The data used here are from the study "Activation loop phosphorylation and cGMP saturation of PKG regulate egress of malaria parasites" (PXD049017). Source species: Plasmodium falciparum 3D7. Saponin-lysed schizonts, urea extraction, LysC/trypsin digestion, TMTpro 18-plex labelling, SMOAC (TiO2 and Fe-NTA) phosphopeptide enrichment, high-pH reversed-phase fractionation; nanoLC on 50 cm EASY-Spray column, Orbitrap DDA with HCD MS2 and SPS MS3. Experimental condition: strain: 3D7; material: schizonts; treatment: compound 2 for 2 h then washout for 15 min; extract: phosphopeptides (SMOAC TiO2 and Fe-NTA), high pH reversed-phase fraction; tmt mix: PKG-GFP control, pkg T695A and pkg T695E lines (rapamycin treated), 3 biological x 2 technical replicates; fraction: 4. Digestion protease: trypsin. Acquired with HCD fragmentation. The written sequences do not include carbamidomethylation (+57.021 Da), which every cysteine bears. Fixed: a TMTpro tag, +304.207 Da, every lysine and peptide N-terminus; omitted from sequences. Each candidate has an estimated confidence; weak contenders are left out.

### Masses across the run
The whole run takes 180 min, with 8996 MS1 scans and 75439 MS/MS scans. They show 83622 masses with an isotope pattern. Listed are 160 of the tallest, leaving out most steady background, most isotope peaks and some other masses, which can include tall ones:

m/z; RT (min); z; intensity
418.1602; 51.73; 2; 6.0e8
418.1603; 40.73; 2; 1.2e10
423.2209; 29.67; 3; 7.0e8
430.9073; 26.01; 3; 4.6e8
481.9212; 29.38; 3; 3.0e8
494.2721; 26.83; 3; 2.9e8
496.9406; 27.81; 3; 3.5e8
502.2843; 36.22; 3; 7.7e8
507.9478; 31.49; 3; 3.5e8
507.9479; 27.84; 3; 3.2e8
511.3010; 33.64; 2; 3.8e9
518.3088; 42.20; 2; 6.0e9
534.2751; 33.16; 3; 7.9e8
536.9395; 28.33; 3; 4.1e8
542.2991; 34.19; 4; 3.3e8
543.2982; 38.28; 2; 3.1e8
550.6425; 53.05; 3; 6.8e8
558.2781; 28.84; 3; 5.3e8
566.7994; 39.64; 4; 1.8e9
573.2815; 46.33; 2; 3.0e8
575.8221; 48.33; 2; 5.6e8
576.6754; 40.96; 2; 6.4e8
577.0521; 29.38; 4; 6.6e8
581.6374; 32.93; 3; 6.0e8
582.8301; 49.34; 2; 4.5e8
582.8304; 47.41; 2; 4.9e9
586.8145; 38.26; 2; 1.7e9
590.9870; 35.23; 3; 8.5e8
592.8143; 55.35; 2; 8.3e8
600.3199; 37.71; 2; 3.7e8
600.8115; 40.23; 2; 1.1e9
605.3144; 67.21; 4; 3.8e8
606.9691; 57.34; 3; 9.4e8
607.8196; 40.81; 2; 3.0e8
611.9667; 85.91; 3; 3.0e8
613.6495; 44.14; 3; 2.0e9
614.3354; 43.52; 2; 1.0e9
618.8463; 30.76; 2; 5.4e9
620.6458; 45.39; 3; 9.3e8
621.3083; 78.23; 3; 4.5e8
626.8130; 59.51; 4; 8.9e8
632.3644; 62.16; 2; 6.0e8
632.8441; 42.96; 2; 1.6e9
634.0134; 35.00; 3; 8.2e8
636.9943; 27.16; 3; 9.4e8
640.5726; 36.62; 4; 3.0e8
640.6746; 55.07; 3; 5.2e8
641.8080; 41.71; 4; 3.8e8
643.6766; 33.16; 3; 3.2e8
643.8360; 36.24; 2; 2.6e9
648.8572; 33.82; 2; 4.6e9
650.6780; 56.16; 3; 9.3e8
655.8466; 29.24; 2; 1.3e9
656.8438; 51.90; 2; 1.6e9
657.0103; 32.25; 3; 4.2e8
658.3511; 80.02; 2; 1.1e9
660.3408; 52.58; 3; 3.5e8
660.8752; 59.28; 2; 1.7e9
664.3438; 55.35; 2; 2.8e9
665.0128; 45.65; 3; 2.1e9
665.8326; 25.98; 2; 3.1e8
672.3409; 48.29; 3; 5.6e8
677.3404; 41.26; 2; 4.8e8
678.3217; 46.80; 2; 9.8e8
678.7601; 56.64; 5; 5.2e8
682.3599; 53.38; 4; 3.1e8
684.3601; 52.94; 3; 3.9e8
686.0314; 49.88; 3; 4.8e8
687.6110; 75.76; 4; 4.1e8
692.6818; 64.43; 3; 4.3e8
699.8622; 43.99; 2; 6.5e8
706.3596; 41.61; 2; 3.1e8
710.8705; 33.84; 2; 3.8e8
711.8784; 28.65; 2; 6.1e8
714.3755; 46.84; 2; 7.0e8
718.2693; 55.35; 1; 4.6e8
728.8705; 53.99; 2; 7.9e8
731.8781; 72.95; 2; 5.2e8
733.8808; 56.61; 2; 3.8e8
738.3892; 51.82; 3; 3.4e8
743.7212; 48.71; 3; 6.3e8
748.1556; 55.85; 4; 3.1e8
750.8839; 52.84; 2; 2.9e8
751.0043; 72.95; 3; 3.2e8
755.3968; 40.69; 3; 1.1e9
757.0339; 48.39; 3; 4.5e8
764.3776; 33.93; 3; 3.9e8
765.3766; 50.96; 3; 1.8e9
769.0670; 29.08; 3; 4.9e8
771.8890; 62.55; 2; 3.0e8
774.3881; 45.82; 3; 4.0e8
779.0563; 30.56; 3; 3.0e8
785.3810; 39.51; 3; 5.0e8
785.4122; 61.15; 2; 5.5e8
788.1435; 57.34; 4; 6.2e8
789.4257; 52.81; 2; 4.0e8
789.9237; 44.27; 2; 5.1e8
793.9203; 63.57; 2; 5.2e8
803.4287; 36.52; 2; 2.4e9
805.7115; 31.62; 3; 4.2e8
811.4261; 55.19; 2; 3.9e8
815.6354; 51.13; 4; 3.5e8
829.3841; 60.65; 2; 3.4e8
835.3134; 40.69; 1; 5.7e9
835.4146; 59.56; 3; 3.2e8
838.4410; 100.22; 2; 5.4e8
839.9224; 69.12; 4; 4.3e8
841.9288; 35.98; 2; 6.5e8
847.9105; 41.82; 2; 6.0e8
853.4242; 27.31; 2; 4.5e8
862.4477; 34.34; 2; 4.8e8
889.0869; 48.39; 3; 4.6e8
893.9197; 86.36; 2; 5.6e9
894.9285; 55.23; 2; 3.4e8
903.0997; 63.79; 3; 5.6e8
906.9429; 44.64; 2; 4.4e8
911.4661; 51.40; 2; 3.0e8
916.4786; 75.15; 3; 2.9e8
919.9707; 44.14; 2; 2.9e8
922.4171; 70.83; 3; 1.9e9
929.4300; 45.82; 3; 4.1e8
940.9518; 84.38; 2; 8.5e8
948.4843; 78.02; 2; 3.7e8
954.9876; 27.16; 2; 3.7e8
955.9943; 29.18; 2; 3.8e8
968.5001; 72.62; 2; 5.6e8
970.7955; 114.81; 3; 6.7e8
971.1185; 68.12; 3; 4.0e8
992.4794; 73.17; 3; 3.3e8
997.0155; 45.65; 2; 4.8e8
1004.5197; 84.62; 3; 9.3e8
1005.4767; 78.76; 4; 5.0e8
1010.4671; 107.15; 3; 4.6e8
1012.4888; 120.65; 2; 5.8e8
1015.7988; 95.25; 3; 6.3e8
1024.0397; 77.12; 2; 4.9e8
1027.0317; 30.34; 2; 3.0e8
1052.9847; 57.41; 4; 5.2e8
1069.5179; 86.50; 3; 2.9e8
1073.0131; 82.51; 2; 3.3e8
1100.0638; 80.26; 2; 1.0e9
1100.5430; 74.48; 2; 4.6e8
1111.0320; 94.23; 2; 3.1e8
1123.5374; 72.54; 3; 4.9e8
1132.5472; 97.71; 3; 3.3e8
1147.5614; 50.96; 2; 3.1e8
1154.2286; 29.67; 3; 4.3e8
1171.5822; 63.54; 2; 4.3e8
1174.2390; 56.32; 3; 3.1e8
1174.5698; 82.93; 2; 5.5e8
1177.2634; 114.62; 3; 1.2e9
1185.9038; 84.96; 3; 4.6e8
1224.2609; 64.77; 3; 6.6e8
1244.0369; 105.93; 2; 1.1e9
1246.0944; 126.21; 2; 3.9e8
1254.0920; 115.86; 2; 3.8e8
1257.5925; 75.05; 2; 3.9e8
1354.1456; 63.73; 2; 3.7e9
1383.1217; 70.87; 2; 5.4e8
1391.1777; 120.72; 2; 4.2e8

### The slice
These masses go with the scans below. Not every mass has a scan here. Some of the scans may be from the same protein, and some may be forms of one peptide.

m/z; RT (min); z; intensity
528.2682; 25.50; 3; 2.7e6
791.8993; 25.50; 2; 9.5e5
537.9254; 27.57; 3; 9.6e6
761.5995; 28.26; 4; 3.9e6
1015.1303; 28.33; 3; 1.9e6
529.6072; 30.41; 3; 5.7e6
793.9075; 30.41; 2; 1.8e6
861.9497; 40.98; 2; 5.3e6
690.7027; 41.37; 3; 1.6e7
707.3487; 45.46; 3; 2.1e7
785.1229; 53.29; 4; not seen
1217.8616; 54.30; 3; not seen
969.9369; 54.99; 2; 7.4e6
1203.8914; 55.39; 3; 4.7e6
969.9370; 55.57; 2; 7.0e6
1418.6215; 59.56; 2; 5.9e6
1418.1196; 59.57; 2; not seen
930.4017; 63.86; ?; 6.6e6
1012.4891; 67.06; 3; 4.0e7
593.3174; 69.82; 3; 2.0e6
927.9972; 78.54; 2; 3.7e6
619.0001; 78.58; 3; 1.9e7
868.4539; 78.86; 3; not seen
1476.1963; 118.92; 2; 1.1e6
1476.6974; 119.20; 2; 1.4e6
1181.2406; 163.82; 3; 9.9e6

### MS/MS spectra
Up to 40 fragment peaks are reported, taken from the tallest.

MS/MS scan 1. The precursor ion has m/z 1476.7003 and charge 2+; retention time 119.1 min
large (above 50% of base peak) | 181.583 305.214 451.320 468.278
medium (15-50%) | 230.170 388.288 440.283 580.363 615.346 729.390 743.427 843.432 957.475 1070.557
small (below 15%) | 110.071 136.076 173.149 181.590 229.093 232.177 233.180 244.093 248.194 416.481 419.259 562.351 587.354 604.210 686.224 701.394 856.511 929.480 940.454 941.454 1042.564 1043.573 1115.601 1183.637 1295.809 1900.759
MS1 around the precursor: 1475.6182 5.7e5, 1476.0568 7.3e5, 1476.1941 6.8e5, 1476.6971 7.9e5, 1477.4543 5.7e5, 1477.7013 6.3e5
Assignment: YFNNNILEDS[Phospho]ENEEIYEK isolated at M+1 (prob. 98%)
From: Uncharacterized protein (PF3D7_1223500, A0A144A125)
Explained peaks: 451.320 y(1), 580.363 y(2), 743.427 y(3), 856.511 y(4), 468.278 b(1), 615.346 b(2), 729.390 b(3), 843.432 b(4), 957.475 b(5), 1070.557 b(6), 1183.637 b(7), 562.351 y(2)-H2O, 940.454 b(5)-NH3, 440.283 a(1), 587.354 a(2), 701.394 a(3), 929.480 a(5), 1042.564 a(6), 229.093 int NN, 244.093 int EN, 136.076 imm. Y, 305.214 whole tag, 941.454 b(5)-NH3 isotope, 1043.573 a(6) isotope

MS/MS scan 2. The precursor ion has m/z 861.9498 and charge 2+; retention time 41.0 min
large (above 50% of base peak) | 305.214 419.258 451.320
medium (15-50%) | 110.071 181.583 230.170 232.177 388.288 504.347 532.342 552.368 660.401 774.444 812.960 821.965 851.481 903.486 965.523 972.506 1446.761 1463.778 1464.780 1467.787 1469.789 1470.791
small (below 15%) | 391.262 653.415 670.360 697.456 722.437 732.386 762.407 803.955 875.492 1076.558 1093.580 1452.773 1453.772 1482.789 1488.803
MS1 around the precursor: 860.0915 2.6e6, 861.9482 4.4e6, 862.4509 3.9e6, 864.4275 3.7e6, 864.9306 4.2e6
Assignment: NIQNES[Phospho]TTK (prob. 98%)
From: DNA repair endonuclease XPF, putative (PF3D7_1368800, Q8ID22)
Explained peaks: 451.320 y(1), 552.368 y(2), 653.415 y(3), 419.258 b(1), 532.342 b(2), 660.401 b(3), 774.444 b(4), 903.486 b(5), 722.437 y(4)-H3PO4, 851.481 y(5)-H3PO4, 965.523 y(6)-H3PO4, 1093.580 y(7)-H3PO4, 972.506 b(6)-H3PO4, 391.262 a(1), 504.347 a(2), 875.492 a(5), 812.960 parent-H3PO4++, 305.214 whole tag

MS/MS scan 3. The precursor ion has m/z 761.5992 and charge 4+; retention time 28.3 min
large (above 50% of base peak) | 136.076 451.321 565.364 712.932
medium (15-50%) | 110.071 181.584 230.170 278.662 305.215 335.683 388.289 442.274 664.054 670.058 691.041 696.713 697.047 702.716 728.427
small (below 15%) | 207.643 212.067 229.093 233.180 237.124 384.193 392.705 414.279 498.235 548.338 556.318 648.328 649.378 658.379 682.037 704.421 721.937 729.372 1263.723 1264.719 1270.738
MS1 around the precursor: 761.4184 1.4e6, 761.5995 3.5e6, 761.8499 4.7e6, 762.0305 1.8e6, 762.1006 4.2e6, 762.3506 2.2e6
Assignment: HNNNNNYDDHNNNTNDTYNK (prob. 90%)
From: RNA helicase (PF3D7_0518500, A0A5K1K868)
Explained peaks: 451.321 y(1), 565.364 y(2), 728.427 y(3), 442.274 b(1), 556.318 b(2), 278.662 b(2)++, 335.683 b(3)++, 392.705 b(4)++, 548.338 y(2)-NH3, 384.193 b(4)-NH3++, 498.235 b(6)-NH3++, 414.279 a(1), 229.093 int NN, 110.071 imm. H, 136.076 imm. Y, 305.215 whole tag

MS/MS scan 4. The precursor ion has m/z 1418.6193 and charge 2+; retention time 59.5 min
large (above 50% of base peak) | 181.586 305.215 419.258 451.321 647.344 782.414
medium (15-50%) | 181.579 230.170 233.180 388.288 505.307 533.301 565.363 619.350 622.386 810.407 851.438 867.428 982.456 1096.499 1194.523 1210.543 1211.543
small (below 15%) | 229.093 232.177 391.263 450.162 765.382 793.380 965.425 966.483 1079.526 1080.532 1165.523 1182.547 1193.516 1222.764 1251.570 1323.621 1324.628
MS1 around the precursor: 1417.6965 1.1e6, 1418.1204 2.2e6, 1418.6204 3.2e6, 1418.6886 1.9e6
Assignment: NNNYGDNNIYGDNNS[Phospho]CGNK isolated at M+1 (prob. 99%)
From: Uncharacterized protein (PF3D7_1223500, A0A144A125)
Explained peaks: 451.321 y(1), 565.363 y(2), 622.386 y(3), 782.414 y(4), 419.258 b(1), 533.301 b(2), 647.344 b(3), 810.407 b(4), 867.428 b(5), 982.456 b(6), 1096.499 b(7), 1210.543 b(8), 1323.621 b(9), 765.382 y(4)-NH3, 851.438 y(5)-H3PO4, 1079.526 y(7)-H3PO4, 1251.570 y(9)-H3PO4, 793.380 b(4)-NH3, 965.425 b(6)-NH3, 1193.516 b(8)-NH3, 391.263 a(1), 505.307 a(2), 619.350 a(3), 1182.547 a(8), 229.093 int NN, 450.162 int NYGD, 305.215 whole tag, 1080.532 y(7)-H3PO4 isotope, 1194.523 b(8)-NH3 isotope, 1211.543 b(8) isotope, 1324.628 b(9) isotope

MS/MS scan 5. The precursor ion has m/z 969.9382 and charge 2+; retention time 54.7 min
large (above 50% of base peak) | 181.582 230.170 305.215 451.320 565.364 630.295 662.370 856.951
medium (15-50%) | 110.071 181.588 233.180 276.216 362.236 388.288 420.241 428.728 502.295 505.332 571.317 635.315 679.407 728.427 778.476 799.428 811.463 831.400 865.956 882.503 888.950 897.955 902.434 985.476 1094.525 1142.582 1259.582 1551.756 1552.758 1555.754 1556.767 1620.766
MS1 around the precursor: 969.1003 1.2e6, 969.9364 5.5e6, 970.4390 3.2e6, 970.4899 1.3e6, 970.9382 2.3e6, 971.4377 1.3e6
Assignment: GM[Oxidation]GS[Phospho]MEAM[Oxidation]YNK (prob. 50%); alternatively GM[Oxidation]GS[Phospho]M[Oxidation]EAMYNK (prob. 45%)
From: Inosine-5'-monophosphate dehydrogenase (PF3D7_0920800, Q8I2U5)
Explained peaks (best match): 451.320 y(1), 565.364 y(2), 728.427 y(3), 362.236 b(1), 811.463 y(4)-CH4SO, 882.503 y(5)-CH4SO, 1142.582 y(7)-CH4SO, 502.295 b(3)-CH4SO, 635.315 b(4)-H3PO4, 305.215 whole tag

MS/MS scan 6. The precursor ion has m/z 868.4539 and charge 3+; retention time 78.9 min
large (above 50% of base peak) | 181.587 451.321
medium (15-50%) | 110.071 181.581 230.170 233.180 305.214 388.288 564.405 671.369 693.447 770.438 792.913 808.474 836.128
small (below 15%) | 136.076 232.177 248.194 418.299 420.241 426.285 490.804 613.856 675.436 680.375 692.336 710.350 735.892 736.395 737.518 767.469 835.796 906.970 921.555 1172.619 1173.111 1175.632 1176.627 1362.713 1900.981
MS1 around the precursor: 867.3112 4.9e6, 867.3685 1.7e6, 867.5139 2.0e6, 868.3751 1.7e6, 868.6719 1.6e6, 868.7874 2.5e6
Assignment: KNEYT[Phospho]DENIDEIK (prob. 99%)
From: Inosine-5'-monophosphate dehydrogenase (PF3D7_0920800, Q8I2U5)
Explained peaks: 451.321 y(1), 564.405 y(2), 693.447 y(3), 808.474 y(4), 921.555 y(5), 737.518 b(1), 426.285 b(2)++, 490.804 b(3)++, 675.436 y(3)-H2O, 1362.713 y(9)-H3PO4, 613.856 b(5)-H3PO4++, 671.369 b(6)-H3PO4++, 735.892 b(7)-H3PO4++, 792.913 b(8)-H3PO4++, 906.970 b(10)-H3PO4++, 835.796 parent-H3PO4+++, 136.076 imm. Y, 305.214 whole tag, 736.395 b(7)-H3PO4++ isotope, 836.128 parent-H3PO4+++ isotope

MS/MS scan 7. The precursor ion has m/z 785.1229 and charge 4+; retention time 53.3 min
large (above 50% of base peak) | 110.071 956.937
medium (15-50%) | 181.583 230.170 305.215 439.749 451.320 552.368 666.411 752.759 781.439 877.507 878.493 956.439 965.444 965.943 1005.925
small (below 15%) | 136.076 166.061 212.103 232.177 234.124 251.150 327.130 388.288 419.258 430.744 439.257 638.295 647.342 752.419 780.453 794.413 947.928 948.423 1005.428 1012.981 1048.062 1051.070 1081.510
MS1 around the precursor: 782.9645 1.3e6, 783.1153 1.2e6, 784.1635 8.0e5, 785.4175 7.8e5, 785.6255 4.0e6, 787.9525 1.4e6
Assignment: NNNFHYARNS[Phospho]YEDIHPN[Deamidated]NTK (prob. 85%)
From: RNA helicase (PF3D7_0518500, A0A5K1K868)
Explained peaks: 451.320 y(1), 552.368 y(2), 666.411 y(3), 781.439 y(4), 878.493 y(5), 439.749 y(5)++, 419.258 b(1), 647.342 b(3), 794.413 b(4), 1005.428 b(13)++, 430.744 y(5)-H2O++, 956.439 b(13)-H3PO4++, 1012.981 b(14)-H3PO4++, 1081.510 b(15)-H3PO4++, 251.150 int IH, 327.130 int PN[Deamidated]N, 110.071 imm. H, 136.076 imm. Y, 305.215 whole tag, 956.937 b(13)-H3PO4++ isotope, 1005.925 b(13)++ isotope

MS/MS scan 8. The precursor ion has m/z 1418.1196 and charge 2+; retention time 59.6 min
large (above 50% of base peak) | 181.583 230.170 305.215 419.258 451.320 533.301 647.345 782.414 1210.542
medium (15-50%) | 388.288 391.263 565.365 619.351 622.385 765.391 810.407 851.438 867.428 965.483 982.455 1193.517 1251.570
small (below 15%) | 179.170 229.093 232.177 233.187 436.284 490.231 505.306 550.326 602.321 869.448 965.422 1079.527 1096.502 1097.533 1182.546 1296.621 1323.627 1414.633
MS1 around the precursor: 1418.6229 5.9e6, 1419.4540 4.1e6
Assignment: NNNYGDNNIYGDNNS[Phospho]CGNK (prob. 99%)
From: Uncharacterized protein (PF3D7_1223500, A0A144A125)
Explained peaks: 451.320 y(1), 565.365 y(2), 622.385 y(3), 782.414 y(4), 419.258 b(1), 533.301 b(2), 647.345 b(3), 810.407 b(4), 867.428 b(5), 982.455 b(6), 1096.502 b(7), 1210.542 b(8), 1323.627 b(9), 765.391 y(4)-NH3, 851.438 y(5)-H3PO4, 965.483 y(6)-H3PO4, 1079.527 y(7)-H3PO4, 1251.570 y(9)-H3PO4, 1414.633 y(10)-H3PO4, 965.422 b(6)-NH3, 1193.517 b(8)-NH3, 391.263 a(1), 505.306 a(2), 619.351 a(3), 1182.546 a(8), 229.093 int NN, 305.215 whole tag

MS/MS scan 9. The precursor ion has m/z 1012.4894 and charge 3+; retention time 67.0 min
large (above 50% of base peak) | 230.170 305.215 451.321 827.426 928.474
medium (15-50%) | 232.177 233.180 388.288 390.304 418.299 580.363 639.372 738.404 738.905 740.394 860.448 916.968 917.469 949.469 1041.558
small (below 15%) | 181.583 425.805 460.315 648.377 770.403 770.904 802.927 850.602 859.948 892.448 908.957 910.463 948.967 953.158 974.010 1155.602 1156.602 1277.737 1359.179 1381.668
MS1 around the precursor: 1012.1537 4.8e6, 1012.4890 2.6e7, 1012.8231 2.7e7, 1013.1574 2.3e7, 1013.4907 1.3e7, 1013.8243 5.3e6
Assignment: LKS[Phospho]ENDM[Oxidation]DENNITSCEK (prob. 99%)
From: PUB domain-containing protein, putative (PF3D7_0931400, C0H579)
Explained peaks: 451.321 y(1), 580.363 y(2), 740.394 y(3), 827.426 y(4), 928.474 y(5), 1041.558 y(6), 1155.602 y(7), 418.299 b(1), 850.602 b(2), 425.805 b(2)++, 910.463 y(5)-H2O, 1381.668 y(9)-NH3, 460.315 b(3)-H3PO4++, 1277.737 b(6)-H3PO4, 639.372 b(6)-H3PO4++, 770.403 b(8)-H3PO4++, 948.967 b(11)-H3PO4++, 390.304 a(1), 305.215 whole tag, 770.904 b(8)-H3PO4++ isotope, 949.469 b(11)-H3PO4++ isotope, 1156.602 y(7) isotope

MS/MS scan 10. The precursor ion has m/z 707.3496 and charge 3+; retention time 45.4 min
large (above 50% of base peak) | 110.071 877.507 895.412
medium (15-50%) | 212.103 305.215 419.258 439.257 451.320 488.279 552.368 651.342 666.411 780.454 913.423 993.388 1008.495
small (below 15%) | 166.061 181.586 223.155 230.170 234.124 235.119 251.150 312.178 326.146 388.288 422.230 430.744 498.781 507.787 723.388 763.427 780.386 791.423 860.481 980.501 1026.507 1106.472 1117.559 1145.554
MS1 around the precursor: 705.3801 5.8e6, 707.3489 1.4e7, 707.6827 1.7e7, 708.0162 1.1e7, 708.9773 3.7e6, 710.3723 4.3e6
Relative to scan 7, the neutral mass is about 1017.44 Da lighter. Shared peaks include that scan's b(1), y(1), y(2) and y(3).
Assignment: NS[Phospho]YEDIHPNNTK (prob. 99%)
From: RNA helicase (PF3D7_0518500, A0A5K1K868)
Explained peaks: 451.320 y(1), 552.368 y(2), 666.411 y(3), 780.454 y(4), 877.507 y(5), 439.257 y(5)++, 507.787 y(6)++, 419.258 b(1), 993.388 b(5), 1106.472 b(6), 763.427 y(4)-NH3, 860.481 y(5)-NH3, 430.744 y(5)-NH3++, 498.781 y(6)-H2O++, 488.279 b(2)-H3PO4, 651.342 b(3)-H3PO4, 780.386 b(4)-H3PO4, 895.412 b(5)-H3PO4, 1008.495 b(6)-H3PO4, 1145.554 b(7)-H3PO4, 212.103 int PN, 223.155 int IH-CO, 235.119 int HP, 251.150 int IH, 326.146 int PNN, 110.071 imm. H, 305.215 whole tag

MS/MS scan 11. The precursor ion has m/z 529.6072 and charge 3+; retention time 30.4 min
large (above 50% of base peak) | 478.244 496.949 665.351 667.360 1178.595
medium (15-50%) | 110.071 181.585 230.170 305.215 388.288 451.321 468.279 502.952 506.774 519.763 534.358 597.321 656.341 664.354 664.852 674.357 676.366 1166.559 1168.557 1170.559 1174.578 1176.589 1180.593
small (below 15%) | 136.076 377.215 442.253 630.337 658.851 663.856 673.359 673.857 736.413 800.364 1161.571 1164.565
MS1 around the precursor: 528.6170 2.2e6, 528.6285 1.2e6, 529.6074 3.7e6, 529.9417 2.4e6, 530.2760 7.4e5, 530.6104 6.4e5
Assignment: YERSDT[Phospho]K (prob. 99%)
From: RNA helicase (PF3D7_0518500, A0A5K1K868)
Explained peaks: 451.321 y(1), 468.279 b(1), 597.321 b(2), 377.215 b(3)++, 478.244 b(5)++, 534.358 y(2)-H3PO4, 736.413 y(4)-H3PO4, 519.763 b(6)-H3PO4++, 496.949 parent-H3PO4+++, 136.076 imm. Y, 305.215 whole tag

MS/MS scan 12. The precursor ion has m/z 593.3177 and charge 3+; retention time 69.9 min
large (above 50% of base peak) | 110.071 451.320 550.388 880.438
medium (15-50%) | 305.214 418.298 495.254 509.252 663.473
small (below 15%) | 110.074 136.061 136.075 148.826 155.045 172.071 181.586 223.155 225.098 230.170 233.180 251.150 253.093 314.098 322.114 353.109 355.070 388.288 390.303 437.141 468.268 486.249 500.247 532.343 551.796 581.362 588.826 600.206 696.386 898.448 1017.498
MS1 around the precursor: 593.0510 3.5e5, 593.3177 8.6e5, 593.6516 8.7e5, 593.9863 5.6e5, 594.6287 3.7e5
Assignment: IYDS[Phospho]DHIVK (prob. 99%)
From: Uncharacterized protein (PF3D7_1223500, A0A144A125)
Explained peaks: 451.320 y(1), 550.388 y(2), 663.473 y(3), 418.298 b(1), 581.362 b(2), 696.386 b(3), 880.438 b(5)-H3PO4, 1017.498 b(6)-H3PO4, 509.252 b(6)-H3PO4++, 390.303 a(1), 223.155 int HI-CO, 225.098 int DH-CO, 251.150 int HI, 253.093 int DH, 110.071 imm. H, 136.075 imm. Y, 305.214 whole tag

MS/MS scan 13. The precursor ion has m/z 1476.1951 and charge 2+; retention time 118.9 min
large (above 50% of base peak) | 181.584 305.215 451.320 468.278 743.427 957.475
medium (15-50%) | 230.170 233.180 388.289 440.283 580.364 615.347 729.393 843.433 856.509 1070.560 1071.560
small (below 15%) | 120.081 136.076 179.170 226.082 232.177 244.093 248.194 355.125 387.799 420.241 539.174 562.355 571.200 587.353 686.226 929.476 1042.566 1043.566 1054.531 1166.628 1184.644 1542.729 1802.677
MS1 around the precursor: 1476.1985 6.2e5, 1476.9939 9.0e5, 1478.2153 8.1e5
Assignment: YFNNNILEDS[Phospho]ENEEIYEK (prob. 99%)
From: Uncharacterized protein (PF3D7_1223500, A0A144A125)
Explained peaks: 451.320 y(1), 580.364 y(2), 743.427 y(3), 856.509 y(4), 468.278 b(1), 615.347 b(2), 729.393 b(3), 843.433 b(4), 957.475 b(5), 1070.560 b(6), 562.355 y(2)-H2O, 1166.628 b(7)-NH3, 440.283 a(1), 587.353 a(2), 929.476 a(5), 1042.566 a(6), 226.082 int EN-H2O, 244.093 int EN, 120.081 imm. F, 136.076 imm. Y, 305.215 whole tag, 1043.566 a(6) isotope, 1071.560 b(6) isotope

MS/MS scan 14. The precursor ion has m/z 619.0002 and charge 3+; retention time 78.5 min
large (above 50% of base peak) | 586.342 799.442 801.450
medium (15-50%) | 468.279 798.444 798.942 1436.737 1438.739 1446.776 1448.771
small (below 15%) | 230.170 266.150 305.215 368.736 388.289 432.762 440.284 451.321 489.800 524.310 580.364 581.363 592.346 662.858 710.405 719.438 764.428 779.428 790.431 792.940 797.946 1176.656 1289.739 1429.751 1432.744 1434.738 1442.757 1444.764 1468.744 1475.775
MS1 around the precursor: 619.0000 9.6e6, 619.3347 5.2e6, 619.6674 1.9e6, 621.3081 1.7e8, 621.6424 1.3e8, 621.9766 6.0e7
Assignment: YIES[Phospho]LEREK (prob. 99%)
From: PUB domain-containing protein, putative (PF3D7_0931400, C0H579)
Explained peaks: 451.321 y(1), 580.364 y(2), 368.736 y(3)++, 489.800 y(5)++, 468.279 b(1), 581.363 b(2), 710.405 b(3), 719.438 y(3)-NH3, 524.310 y(6)-H3PO4++, 1176.656 y(7)-H3PO4, 1289.739 y(8)-H3PO4, 779.428 b(4)-H3PO4, 440.284 a(1), 586.342 parent-H3PO4+++, 305.215 whole tag

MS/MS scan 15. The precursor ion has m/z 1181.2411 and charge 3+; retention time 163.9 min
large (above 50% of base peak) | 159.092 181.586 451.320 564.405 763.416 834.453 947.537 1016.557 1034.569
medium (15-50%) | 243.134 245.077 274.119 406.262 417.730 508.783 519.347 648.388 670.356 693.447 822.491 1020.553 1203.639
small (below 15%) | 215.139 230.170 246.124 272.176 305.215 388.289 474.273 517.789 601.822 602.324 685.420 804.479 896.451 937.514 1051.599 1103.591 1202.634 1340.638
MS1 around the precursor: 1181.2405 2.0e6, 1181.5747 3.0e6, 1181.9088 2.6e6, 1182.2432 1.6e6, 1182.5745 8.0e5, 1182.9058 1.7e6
Assignment: TIEDAISWIELLDETENM[Oxidation]T[Phospho]DEELK (prob. 80%); alternatively TIEDAISWIELLDET[Phospho]ENM[Oxidation]TDEELK (prob. 15%); alternatively TIEDAIS[Phospho]WIELLDETENM[Oxidation]TDEELK (prob. 5%)
From: PUB domain-containing protein, putative (PF3D7_0931400, C0H579)
Explained peaks (best match): 451.320 y(1), 564.405 y(2), 693.447 y(3), 822.491 y(4), 937.514 y(5), 406.262 b(1), 519.347 b(2), 648.388 b(3), 763.416 b(4), 834.453 b(5), 947.537 b(6), 1034.569 b(7), 804.479 y(4)-H2O, 1020.553 y(6)-H3PO4, 1016.557 b(7)-H2O, 1202.634 b(8)-H2O, 215.139 int IE-CO, 243.134 int IE, 245.077 int ED, 246.124 int SW-CO, 274.119 int SW, 159.092 imm. W, 305.215 whole tag, 1203.639 b(8)-H2O isotope

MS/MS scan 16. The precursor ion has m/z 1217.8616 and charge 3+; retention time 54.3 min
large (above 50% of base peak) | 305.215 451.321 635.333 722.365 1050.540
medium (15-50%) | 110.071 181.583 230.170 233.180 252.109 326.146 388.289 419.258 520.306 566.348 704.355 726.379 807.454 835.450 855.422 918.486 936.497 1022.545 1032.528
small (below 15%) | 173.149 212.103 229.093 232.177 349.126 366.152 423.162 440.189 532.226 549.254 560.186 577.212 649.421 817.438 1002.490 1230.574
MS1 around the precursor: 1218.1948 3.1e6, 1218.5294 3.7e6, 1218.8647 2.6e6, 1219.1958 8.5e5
Assignment: NTDSITNPNNNHNNNNS[Phospho]GDNNFECDK (prob. 99%)
From: DNA repair endonuclease XPF, putative (PF3D7_1368800, Q8ID22)
Explained peaks: 451.321 y(1), 566.348 y(2), 726.379 y(3), 855.422 y(4), 1002.490 y(5), 1230.574 y(7), 419.258 b(1), 520.306 b(2), 635.333 b(3), 722.365 b(4), 835.450 b(5), 936.497 b(6), 1050.540 b(7), 704.355 b(4)-H2O, 817.438 b(5)-H2O, 918.486 b(6)-H2O, 1032.528 b(7)-H2O, 807.454 a(5), 1022.545 a(7), 212.103 int NP, 229.093 int NN, 252.109 int NH, 326.146 int NPN, 366.152 int NNH, 440.189 int NPNN, 110.071 imm. H, 305.215 whole tag

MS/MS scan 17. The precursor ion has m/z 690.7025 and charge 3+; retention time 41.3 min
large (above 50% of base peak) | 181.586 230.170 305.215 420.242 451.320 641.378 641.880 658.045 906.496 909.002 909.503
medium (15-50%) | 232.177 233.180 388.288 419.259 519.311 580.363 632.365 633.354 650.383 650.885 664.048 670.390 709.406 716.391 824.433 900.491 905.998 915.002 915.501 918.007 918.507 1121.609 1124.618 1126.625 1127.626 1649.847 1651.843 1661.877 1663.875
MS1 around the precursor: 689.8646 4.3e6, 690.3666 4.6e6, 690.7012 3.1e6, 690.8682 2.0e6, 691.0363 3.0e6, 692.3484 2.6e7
Assignment: DVNT[Phospho]KDEEK (prob. 99%)
From: PUB domain-containing protein, putative (PF3D7_0931400, C0H579)
Explained peaks: 451.320 y(1), 580.363 y(2), 709.406 y(3), 824.433 y(4), 420.242 b(1), 519.311 b(2), 633.354 b(3), 670.390 y(6)-H3PO4++, 716.391 b(4)-H3PO4, 632.365 b(6)-H3PO4++, 658.045 parent-H3PO4+++, 305.215 whole tag

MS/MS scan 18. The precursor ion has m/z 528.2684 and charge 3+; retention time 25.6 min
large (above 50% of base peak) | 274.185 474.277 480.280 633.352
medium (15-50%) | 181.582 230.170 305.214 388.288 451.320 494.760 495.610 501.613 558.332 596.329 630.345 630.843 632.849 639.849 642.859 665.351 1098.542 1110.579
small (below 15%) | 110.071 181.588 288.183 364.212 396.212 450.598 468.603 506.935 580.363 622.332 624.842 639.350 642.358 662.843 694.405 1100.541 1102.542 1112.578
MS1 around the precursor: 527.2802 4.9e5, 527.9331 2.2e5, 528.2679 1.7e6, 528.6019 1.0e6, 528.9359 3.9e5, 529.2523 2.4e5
Assignment: RNM[Oxidation]S[Phospho]NEK (prob. 90%)
From: Uncharacterized protein (PF3D7_1223500, A0A144A125)
Explained peaks: 451.320 y(1), 580.363 y(2), 694.405 y(3), 288.183 b(2)++, 558.332 b(2)-NH3, 396.212 b(4)-H3PO4++, 495.610 parent-H3PO4+++, 506.935 parent-CH4SO+++, 305.214 whole tag

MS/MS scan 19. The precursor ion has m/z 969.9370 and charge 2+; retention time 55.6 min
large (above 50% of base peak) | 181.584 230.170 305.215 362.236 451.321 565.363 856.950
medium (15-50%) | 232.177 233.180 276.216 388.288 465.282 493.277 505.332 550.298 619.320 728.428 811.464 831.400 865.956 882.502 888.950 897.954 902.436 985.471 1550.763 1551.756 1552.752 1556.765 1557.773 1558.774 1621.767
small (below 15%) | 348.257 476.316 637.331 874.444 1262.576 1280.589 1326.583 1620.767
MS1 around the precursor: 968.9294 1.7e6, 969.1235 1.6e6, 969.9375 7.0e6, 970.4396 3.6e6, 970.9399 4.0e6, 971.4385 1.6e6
Assignment: GMGS[Phospho]M[Oxidation]EAM[Oxidation]YNK (prob. 99%)
From: Inosine-5'-monophosphate dehydrogenase (PF3D7_0920800, Q8I2U5)
Explained peaks: 451.321 y(1), 565.363 y(2), 728.428 y(3), 362.236 b(1), 493.277 b(2), 550.298 b(3), 811.464 y(4)-CH4SO, 882.502 y(5)-CH4SO, 619.320 b(4)-H3PO4, 465.282 a(2), 305.215 whole tag

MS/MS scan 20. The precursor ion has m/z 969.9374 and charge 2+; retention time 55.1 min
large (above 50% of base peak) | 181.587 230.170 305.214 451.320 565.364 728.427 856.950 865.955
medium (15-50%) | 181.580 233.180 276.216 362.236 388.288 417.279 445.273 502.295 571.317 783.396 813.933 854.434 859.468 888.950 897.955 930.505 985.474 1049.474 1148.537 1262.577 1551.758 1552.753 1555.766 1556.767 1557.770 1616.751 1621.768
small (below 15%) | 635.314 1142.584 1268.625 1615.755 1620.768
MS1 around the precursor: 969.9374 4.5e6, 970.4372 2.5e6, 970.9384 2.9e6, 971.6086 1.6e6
The same precursor as scan 19 and at about the same time. A modification may sit on another residue here, which would move the fragments between the two sites. Recurring here: that scan's b(1), y(1), y(2) and y(3).
Assignment: GM[Oxidation]GS[Phospho]M[Oxidation]EAMYNK (prob. 99%)
From: Inosine-5'-monophosphate dehydrogenase (PF3D7_0920800, Q8I2U5)
Explained peaks: 451.320 y(1), 565.364 y(2), 728.427 y(3), 859.468 y(4), 930.505 y(5), 362.236 b(1), 1142.584 y(7)-CH4SO, 445.273 b(2)-CH4SO, 502.295 b(3)-CH4SO, 635.314 b(4)-H3PO4, 305.214 whole tag

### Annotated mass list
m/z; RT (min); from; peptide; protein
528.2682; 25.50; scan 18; RNM[Oxidation]S[Phospho]NEK; Uncharacterized protein (A0A144A125)
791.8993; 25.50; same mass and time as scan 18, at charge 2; RNM[Oxidation]S[Phospho]NEK; Uncharacterized protein (A0A144A125)
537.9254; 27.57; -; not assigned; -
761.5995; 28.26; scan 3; HNNNNNYDDHNNNTNDTYNK; RNA helicase (A0A5K1K868)
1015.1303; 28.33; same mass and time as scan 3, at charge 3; HNNNNNYDDHNNNTNDTYNK; RNA helicase (A0A5K1K868)
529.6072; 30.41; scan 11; YERSDT[Phospho]K; RNA helicase (A0A5K1K868)
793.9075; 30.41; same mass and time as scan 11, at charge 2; YERSDT[Phospho]K; RNA helicase (A0A5K1K868)
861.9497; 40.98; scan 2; NIQNES[Phospho]TTK; DNA repair endonuclease XPF, putative (Q8ID22)
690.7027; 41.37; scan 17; DVNT[Phospho]KDEEK; PUB domain-containing protein, putative (C0H579)
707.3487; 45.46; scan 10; NS[Phospho]YEDIHPNNTK; RNA helicase (A0A5K1K868)
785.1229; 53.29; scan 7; NNNFHYARNS[Phospho]YEDIHPN[Deamidated]NTK; RNA helicase (A0A5K1K868)
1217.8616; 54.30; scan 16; NTDSITNPNNNHNNNNS[Phospho]GDNNFECDK; DNA repair endonuclease XPF, putative (Q8ID22)
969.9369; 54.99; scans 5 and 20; GM[Oxidation]GS[Phospho]M[Oxidation]EAMYNK; Inosine-5'-monophosphate dehydrogenase (Q8I2U5)
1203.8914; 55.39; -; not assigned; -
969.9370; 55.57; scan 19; GMGS[Phospho]M[Oxidation]EAM[Oxidation]YNK; Inosine-5'-monophosphate dehydrogenase (Q8I2U5)
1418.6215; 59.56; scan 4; NNNYGDNNIYGDNNS[Phospho]CGNK isolated at M+1; Uncharacterized protein (A0A144A125)
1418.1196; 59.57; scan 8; NNNYGDNNIYGDNNS[Phospho]CGNK; Uncharacterized protein (A0A144A125)
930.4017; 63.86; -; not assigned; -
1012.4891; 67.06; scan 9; LKS[Phospho]ENDM[Oxidation]DENNITSCEK; PUB domain-containing protein, putative (C0H579)
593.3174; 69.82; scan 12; IYDS[Phospho]DHIVK; Uncharacterized protein (A0A144A125)
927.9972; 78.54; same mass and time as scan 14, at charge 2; YIES[Phospho]LEREK; PUB domain-containing protein, putative (C0H579)
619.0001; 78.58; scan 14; YIES[Phospho]LEREK; PUB domain-containing protein, putative (C0H579)
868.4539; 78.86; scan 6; KNEYT[Phospho]DENIDEIK; Inosine-5'-monophosphate dehydrogenase (Q8I2U5)
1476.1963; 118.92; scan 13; YFNNNILEDS[Phospho]ENEEIYEK; Uncharacterized protein (A0A144A125)
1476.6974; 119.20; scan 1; YFNNNILEDS[Phospho]ENEEIYEK isolated at M+1; Uncharacterized protein (A0A144A125)
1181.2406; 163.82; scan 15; TIEDAISWIELLDETENM[Oxidation]T[Phospho]DEELK (site uncertain); PUB domain-containing protein, putative (C0H579)

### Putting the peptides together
- Scans 1, 4, 8, 12, 13 and 18: 4 peptides of Uncharacterized protein (PF3D7_1223500, A0A144A125). These scans cover residues 658-664, 1455-1463, 2040-2057 and 3940-3958 of its 4505 residues.
- Scans 2 and 16: 2 peptides of DNA repair endonuclease XPF, putative (PF3D7_1368800, Q8ID22). These scans cover residues 86-94 and 782-807 of its 1700 residues.
- Scans 3, 7, 10 and 11: 4 peptides of RNA helicase (PF3D7_0518500, A0A5K1K868). These scans cover residues 221-227, 242-261 and 394-413 of its 1123 residues.
- Scans 5, 6, 19 and 20: 2 peptides of Inosine-5'-monophosphate dehydrogenase (PF3D7_0920800, Q8I2U5). These scans cover residues 396-406 and 420-432 of its 510 residues.
- Scans 9, 14, 15 and 17: 4 peptides of PUB domain-containing protein, putative (PF3D7_0931400, C0H579). These scans cover residues 32-64, 74-90 and 151-159 of its 310 residues.